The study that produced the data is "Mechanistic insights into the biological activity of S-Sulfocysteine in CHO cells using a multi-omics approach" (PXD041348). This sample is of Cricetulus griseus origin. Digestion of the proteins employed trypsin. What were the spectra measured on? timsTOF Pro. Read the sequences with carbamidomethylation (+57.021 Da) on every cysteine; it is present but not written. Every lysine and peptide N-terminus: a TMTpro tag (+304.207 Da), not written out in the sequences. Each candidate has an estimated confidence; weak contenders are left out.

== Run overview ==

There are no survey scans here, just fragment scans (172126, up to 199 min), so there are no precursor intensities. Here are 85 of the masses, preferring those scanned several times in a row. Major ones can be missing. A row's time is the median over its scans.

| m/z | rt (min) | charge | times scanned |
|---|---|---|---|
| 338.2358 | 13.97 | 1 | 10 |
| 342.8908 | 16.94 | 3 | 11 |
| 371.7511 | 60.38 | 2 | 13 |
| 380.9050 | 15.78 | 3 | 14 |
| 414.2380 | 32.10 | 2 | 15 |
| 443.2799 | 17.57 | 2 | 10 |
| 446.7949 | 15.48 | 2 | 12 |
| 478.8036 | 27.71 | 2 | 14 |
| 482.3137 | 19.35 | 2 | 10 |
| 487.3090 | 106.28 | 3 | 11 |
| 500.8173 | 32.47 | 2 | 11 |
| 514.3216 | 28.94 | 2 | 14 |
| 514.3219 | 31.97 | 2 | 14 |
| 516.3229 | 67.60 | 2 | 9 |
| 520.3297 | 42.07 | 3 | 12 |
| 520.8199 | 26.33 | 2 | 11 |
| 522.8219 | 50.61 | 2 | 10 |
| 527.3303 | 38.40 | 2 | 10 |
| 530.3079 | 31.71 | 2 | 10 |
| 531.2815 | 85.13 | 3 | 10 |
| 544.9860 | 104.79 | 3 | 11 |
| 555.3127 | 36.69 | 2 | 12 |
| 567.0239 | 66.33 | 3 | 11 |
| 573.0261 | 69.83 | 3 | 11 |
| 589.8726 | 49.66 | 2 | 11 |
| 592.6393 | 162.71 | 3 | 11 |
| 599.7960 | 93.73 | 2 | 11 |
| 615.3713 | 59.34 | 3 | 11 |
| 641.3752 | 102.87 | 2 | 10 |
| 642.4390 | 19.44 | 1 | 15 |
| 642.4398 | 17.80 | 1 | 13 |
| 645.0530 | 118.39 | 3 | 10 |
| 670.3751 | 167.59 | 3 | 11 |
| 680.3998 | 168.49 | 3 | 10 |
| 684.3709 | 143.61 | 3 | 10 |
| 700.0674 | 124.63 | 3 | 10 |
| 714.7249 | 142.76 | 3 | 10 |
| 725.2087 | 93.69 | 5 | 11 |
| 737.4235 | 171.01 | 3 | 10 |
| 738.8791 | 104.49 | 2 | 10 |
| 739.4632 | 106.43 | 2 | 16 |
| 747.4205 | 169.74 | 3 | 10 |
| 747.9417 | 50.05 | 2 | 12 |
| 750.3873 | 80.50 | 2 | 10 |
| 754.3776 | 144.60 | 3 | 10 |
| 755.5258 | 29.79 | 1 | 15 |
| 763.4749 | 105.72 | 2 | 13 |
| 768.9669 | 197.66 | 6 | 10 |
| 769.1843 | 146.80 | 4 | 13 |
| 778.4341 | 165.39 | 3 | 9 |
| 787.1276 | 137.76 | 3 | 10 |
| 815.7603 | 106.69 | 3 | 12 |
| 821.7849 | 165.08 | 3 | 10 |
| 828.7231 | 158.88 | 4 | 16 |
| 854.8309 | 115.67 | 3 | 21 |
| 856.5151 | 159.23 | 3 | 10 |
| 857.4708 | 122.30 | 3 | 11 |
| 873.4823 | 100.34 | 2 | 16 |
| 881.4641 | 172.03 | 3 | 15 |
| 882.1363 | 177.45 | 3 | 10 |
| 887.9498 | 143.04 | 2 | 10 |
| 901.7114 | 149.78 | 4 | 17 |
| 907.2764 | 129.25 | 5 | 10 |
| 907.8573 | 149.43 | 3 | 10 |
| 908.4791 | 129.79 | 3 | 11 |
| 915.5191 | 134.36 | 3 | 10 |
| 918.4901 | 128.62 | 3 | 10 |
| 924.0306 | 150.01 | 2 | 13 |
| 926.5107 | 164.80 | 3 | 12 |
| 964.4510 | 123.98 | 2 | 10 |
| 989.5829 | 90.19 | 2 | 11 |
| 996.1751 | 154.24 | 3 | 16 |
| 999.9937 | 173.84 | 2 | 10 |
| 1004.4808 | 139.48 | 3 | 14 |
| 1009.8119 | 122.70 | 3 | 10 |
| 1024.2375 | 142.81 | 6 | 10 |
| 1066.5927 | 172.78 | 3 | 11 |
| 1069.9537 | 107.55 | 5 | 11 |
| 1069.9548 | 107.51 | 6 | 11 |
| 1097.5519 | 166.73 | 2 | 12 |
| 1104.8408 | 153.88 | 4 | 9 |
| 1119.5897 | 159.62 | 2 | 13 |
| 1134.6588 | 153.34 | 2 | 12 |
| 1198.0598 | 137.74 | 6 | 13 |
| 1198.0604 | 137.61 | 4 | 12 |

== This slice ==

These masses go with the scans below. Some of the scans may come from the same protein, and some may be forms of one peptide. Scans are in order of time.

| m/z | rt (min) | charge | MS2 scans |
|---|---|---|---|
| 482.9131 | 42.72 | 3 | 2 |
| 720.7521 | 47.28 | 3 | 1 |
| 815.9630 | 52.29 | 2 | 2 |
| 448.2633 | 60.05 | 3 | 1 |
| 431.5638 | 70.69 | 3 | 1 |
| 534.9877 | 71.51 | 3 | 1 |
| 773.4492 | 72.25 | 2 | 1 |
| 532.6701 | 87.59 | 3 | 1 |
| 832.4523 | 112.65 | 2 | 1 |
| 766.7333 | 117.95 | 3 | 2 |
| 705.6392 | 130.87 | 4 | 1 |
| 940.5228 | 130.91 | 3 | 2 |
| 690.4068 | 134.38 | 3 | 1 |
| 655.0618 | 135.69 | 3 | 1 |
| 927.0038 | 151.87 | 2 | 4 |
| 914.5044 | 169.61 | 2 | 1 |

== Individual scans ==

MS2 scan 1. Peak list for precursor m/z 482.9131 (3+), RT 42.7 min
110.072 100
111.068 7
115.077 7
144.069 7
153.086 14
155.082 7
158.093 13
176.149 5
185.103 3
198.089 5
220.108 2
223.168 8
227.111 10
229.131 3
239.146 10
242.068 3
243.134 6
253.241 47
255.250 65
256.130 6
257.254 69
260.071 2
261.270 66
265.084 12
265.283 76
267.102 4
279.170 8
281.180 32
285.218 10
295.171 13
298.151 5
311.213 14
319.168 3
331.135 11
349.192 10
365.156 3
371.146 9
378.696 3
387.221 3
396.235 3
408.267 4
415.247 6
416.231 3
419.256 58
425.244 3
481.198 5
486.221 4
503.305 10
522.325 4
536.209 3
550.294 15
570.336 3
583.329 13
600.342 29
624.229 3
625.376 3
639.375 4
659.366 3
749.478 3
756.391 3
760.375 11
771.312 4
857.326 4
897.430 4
Call: NMHCPASGIR
Confidence: high
Annotated peaks: Imm-H 110.072; y_1-NH3 158.093; int PAS 256.130; b_1 419.256; b_2 550.294; y_6 600.342; y_7 760.375; y_8 897.430

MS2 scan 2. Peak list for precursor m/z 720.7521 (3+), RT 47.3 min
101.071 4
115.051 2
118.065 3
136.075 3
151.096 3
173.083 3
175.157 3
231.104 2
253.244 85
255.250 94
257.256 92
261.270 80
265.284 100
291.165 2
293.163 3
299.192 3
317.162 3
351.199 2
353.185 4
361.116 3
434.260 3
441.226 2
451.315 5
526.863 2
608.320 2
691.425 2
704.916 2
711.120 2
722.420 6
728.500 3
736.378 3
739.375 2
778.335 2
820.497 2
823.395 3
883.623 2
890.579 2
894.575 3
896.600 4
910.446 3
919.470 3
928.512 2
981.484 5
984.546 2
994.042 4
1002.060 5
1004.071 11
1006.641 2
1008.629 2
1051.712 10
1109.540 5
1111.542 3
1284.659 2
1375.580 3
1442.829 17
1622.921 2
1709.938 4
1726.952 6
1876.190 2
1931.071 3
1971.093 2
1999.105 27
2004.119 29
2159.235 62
Call: ESSQSSAQPAKK
Confidence: high
Annotated peaks: Imm-Q 101.071; b_1 434.260; y_1 451.315; b_3 608.320; b_4 736.378; y_10++ 820.497; y_2 883.623; b_6 910.446; b_7 981.484; y_4 1051.712; b_8 1109.540; y_10-NH3 1622.921; b_11 1709.938

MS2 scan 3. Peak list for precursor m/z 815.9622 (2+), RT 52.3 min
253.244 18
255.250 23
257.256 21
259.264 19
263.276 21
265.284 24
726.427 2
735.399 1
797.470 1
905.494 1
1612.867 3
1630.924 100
Call: GAGSSAVATSSK
Confidence: high
Annotated peaks: y_4 726.427; b_6 735.399; y_5 797.470; b_8 905.494; precursor 1630.924

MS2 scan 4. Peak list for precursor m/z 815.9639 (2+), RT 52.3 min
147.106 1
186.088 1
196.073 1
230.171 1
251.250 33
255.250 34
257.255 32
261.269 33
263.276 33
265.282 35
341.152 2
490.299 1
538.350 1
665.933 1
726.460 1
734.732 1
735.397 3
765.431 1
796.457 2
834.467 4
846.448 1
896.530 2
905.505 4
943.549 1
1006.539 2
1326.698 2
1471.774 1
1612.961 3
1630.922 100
Call: GAGSSAVATSSK
Confidence: high
Annotated peaks: b_3 490.299; y_2 538.350; b_6 735.397; b_7 834.467; y_6 896.530; b_8 905.505; b_9 1006.539; precursor 1630.922

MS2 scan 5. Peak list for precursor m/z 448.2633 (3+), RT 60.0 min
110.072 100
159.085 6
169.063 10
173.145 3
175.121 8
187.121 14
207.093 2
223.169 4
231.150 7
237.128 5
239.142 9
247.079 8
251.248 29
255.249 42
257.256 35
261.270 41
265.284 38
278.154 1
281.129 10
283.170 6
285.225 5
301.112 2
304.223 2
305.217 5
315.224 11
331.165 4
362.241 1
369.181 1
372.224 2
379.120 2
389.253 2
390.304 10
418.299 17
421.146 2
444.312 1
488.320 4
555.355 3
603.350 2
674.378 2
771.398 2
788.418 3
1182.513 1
Call: IHNADVTLR
Confidence: very high
Annotated peaks: Imm-H 110.072; y_1 175.121; int NAD 301.112; cleaved tag 305.217; y_3-NH3 372.224; y_3 389.253; a_1 390.304; b_1 418.299; y_4 488.320; b_2 555.355; y_5 603.350; y_6 674.378; y_7-NH3 771.398; y_7 788.418

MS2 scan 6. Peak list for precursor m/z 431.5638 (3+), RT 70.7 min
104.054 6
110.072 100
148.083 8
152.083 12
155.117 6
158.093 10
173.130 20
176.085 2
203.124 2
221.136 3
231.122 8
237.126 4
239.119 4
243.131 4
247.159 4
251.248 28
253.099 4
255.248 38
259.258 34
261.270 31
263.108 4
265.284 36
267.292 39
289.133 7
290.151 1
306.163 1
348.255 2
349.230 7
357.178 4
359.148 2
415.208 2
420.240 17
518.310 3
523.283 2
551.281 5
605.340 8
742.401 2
Call: DMHSLVMR
Confidence: very high
Annotated peaks: Imm-M 104.054; Imm-H 110.072; y_1-NH3 158.093; y_2-NH3 289.133; b_1 420.240; y_4 518.310; a_2 523.283; b_2 551.281; y_5 605.340; y_6 742.401

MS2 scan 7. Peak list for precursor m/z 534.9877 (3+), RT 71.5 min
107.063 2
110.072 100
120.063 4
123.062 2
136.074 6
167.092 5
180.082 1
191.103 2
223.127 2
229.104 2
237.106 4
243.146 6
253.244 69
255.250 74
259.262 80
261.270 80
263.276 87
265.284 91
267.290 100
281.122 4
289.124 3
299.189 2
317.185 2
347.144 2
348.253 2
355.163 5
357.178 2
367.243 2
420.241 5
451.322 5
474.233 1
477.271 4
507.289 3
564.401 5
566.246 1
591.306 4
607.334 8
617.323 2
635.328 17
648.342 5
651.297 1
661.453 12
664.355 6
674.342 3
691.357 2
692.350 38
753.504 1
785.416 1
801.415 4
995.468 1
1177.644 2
Call: DGGTGHIPLK
Confidence: very high
Annotated peaks: Imm-H 110.072; b_1 420.241; y_1 451.322; y_2 564.401; a_4 607.334; b_4-H2O 617.323; b_4 635.328; y_3 661.453; a_5 664.355; b_5-H2O 674.342; b_5 692.350

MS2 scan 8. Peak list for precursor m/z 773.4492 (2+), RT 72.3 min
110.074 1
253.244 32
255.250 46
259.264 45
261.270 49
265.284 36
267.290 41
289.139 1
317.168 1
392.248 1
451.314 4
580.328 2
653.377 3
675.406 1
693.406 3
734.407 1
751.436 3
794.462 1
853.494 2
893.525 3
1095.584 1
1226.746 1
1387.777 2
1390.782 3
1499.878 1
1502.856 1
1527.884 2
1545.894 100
Call: SSTITVSDK
Confidence: high
Annotated peaks: b_1 392.248; y_1 451.314; b_3 580.328; y_3 653.377; b_4-H2O 675.406; b_4 693.406; b_5 794.462; y_5 853.494; b_6 893.525; b_8 1095.584; precursor 1545.894

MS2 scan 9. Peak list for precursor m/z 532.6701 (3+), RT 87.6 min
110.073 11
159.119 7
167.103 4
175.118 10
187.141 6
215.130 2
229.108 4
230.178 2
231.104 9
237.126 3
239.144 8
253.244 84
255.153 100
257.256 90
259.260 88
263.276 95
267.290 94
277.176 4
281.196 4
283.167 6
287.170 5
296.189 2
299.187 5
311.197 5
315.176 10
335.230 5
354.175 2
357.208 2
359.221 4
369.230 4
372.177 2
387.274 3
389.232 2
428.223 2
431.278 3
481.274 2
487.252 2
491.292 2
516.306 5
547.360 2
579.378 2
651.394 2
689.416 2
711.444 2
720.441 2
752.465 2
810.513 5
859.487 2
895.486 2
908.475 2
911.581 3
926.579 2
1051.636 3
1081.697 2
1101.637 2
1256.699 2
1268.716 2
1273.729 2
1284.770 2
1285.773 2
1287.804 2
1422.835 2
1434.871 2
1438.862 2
Call: KTLEEIVR
Confidence: high
Annotated peaks: y_1 175.118; y_3 387.274; y_4 516.306; b_7++ 711.444; y_7 859.487

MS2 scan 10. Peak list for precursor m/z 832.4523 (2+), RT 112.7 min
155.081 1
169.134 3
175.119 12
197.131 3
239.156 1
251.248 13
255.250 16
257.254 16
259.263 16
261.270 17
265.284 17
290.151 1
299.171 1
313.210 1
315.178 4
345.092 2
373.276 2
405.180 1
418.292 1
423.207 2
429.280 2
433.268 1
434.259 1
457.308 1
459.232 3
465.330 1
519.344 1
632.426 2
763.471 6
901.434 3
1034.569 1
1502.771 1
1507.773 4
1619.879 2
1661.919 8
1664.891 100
Call: LTLMPVQTADDR
Confidence: high
Annotated peaks: y_1 175.119; y_2 290.151; y_3 405.180; b_1 418.292; b_2 519.344; b_3 632.426; b_4 763.471; y_8 901.434

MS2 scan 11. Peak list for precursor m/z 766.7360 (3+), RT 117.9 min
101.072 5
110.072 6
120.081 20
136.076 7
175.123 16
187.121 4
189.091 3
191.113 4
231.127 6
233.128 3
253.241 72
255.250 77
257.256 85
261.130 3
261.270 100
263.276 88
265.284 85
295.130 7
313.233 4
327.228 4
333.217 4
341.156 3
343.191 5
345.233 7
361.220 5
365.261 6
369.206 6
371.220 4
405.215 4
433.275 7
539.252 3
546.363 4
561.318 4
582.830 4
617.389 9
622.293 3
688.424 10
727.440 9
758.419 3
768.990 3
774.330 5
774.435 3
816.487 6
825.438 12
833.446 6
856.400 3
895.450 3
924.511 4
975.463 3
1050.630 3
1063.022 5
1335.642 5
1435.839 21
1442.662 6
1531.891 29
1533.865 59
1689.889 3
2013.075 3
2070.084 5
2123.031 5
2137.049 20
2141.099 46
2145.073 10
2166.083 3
Call: QLAAQFMNVSLSEEDRR
Confidence: high
Annotated peaks: Imm-Q 101.072; Imm-F 120.081; b_1 433.275; b_2 546.363; b_3 617.389; b_4 688.424; y_6-NH3 774.330; b_5 816.487; y_11 1335.642

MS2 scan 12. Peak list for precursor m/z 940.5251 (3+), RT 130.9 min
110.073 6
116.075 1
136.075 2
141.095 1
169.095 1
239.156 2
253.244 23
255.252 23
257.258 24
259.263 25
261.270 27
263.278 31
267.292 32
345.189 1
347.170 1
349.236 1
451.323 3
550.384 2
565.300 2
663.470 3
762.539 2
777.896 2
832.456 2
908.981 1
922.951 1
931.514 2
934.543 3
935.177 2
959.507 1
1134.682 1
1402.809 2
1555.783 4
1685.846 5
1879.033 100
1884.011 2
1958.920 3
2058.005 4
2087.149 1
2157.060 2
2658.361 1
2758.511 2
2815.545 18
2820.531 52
Call: EMPAVQLDTQHMGTDVVIVK
Confidence: high
Annotated peaks: Imm-H 110.073; y_1 451.323; y_2 550.384; b_2 565.300; y_3 663.470; y_4 762.539; b_11++ 777.896; b_5 832.456; y_10 1402.809; b_12 1685.846; b_15 1958.920; b_16 2058.005; y_16 2087.149; b_17 2157.060

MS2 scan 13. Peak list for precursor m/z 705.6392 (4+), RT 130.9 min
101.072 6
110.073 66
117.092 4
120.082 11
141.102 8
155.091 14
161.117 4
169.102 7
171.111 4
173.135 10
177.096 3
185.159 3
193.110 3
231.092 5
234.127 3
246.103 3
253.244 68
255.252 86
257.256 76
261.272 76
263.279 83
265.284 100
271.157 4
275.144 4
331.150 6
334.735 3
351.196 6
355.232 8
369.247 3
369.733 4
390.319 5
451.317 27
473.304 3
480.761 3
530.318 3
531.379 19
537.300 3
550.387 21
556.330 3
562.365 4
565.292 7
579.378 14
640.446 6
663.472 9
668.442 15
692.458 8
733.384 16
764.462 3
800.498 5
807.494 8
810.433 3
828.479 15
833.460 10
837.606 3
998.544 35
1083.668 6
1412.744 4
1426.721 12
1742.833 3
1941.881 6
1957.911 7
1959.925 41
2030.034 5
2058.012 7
Same neutral mass as scan 12, in a different charge state and at about the same time. The peaks in common include that scan's b_2, b_16, y_1, y_2 and y_3.
Call: EMPAVQLDTQHMGTDVVIVK
Confidence: high
Annotated peaks: Imm-Q 101.072; Imm-H 110.073; y_1 451.317; a_2 537.300; y_2 550.387; b_2 565.292; y_3 663.472; b_4 733.384; b_13 1742.833; b_15-NH3 1941.881; b_16 2058.012

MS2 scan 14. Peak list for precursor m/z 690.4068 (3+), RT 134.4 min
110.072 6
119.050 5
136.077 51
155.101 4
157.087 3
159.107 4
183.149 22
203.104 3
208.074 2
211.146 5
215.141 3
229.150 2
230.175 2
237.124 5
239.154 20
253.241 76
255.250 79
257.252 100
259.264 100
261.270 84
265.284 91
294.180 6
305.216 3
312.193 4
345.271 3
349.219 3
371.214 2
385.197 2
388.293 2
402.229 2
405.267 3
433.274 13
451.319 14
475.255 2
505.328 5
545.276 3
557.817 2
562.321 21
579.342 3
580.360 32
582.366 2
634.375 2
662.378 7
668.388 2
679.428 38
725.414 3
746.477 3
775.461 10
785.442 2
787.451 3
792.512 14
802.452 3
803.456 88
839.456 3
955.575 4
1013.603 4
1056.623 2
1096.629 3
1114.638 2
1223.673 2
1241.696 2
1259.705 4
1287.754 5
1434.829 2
Call: QEQIPLTYIVEK
Confidence: very high
Annotated peaks: Imm-Y 136.077; int PLT-H2O 294.180; cleaved tag 305.216; int PLT 312.193; b_1 433.274; y_1 451.319; int PLTY 475.255; y_2 580.360; a_3 662.378; y_3 679.428; a_4 775.461; b_4-H2O 785.442; y_4 792.512; b_4 803.456; y_5 955.575; y_6 1056.623; b_7-H2O 1096.629; b_7 1114.638

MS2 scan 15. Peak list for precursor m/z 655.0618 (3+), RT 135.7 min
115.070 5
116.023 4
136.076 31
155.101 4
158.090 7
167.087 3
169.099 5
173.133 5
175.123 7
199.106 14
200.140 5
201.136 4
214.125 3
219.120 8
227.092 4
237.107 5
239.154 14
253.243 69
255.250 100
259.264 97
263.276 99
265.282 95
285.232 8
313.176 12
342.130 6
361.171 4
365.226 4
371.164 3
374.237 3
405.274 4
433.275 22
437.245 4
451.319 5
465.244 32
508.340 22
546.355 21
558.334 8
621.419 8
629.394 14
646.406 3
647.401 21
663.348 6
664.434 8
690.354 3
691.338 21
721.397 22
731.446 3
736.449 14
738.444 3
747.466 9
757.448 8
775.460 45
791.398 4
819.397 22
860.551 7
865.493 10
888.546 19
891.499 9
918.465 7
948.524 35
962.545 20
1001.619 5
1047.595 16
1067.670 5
Call: QITQLLPEDLGK
Confidence: very high
Annotated peaks: int PED 342.130; a_1 405.274; b_1 433.275; y_1 451.319; y_2 508.340; b_2 546.355; y_3 621.419; b_3-H2O 629.394; b_3 647.401; y_4 736.449; a_4 747.466; b_4-H2O 757.448; b_4 775.460; a_5 860.551; y_5 865.493; b_5 888.546; y_6 962.545; b_6 1001.619

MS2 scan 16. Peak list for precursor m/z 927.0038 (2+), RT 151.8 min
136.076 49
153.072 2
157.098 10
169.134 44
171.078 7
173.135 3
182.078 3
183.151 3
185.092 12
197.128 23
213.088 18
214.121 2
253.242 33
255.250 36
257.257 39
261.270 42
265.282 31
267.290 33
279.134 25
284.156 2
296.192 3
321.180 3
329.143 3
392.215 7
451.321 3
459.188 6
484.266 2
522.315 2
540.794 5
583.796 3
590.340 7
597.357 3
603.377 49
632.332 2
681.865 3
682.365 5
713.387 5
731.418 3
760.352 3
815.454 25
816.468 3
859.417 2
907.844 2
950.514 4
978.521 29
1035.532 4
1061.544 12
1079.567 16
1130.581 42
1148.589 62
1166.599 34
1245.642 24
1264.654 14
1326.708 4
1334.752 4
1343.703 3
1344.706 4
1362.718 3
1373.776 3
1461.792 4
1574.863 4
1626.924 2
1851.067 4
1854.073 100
Call: GQLPDYTSPVVLPY
Confidence: very high
Annotated peaks: Imm-Y 136.076; y_1 182.078; y_2 279.134; y_3 392.215; b_3 603.377; b_5 815.454; b_6 978.521; b_7-H2O 1061.544; b_7 1079.567; b_8-H2O 1148.589; b_8 1166.599; b_9-H2O 1245.642; b_10-H2O 1344.706; b_10 1362.718; b_11 1461.792; b_12 1574.863

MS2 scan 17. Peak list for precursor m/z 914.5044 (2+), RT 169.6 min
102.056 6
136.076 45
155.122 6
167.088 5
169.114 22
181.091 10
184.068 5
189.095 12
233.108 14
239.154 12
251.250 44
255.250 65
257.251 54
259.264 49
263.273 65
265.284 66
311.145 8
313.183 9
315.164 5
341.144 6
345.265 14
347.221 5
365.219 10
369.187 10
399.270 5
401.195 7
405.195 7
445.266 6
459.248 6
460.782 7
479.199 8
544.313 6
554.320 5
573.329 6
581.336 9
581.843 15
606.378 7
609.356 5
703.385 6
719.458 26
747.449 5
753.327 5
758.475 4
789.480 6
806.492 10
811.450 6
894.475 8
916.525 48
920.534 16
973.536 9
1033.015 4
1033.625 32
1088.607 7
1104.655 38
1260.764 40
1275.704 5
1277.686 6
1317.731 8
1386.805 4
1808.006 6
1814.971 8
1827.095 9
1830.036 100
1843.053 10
Call: STLLSNLAGVYSEVA
Confidence: very high
Annotated peaks: Imm-E 102.056; Imm-Y 136.076; int LSN 315.164; y_4 405.195; b_3 606.378; b_4 719.458; b_5 806.492; b_6 920.534; b_7 1033.625; b_8 1104.655; b_10 1260.764

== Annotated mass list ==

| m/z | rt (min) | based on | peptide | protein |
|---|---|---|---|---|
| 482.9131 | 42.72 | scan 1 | NMHCPASGIR | Spryd7 |
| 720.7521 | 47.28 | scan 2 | ESSQSSAQPAKK | Kin |
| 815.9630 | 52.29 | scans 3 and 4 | GAGSSAVATSSK | Kin |
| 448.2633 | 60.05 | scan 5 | IHNADVTLR | Drg1 |
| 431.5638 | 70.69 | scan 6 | DMHSLVMR | Spryd7 |
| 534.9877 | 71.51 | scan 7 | DGGTGHIPLK | Spryd7 |
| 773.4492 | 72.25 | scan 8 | SSTITVSDK | Inpp5b |
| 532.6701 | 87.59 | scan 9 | KTLEEIVR | Inpp5b |
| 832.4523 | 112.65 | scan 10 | LTLMPVQTADDR | Inpp5b |
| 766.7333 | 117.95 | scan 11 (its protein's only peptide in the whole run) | QLAAQFMNVSLSEEDRR | BH3-interacting domain death agonist (A0A8C2QKZ7) (rests on one peptide) |
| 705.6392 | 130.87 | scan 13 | EMPAVQLDTQHMGTDVVIVK | Spryd7 |
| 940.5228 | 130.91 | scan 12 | EMPAVQLDTQHMGTDVVIVK | Spryd7 |
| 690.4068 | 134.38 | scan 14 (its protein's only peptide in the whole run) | QEQIPLTYIVEK | Oma1 (rests on one peptide) |
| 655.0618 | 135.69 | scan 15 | QITQLLPEDLGK | Hddc2 |
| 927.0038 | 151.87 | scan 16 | GQLPDYTSPVVLPY | Drg1 |
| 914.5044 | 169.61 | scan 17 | STLLSNLAGVYSEVA | Drg1 |

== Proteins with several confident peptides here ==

- Scans 1, 6, 7, 12 and 13: 4 peptides of SPRY domain-containing protein 7 (Spryd7, G3HTD4). These scans cover residues 14-43, 96-103 and 147-156 of its 196 residues.
- Scans 2, 3 and 4: 2 peptides of DNA/RNA-binding protein KIN17 (Kin, G3GR62). These scans cover residues 210-221 and 243-254 of its 392 residues.
- Scans 5, 16 and 17: 3 peptides of Developmentally-regulated GTP-binding protein 1 (Drg1, A0A8C2QJB1). These scans cover residues 78-92, 214-222 and 300-313 of its 367 residues.
- Scans 8, 9 and 10: 3 peptides of Type II inositol 1,4,5-trisphosphate 5-phosphatase (Inpp5b, A0A9J7FCJ0). These scans cover residues 310-318, 656-663 and 815-826 of its 999 residues.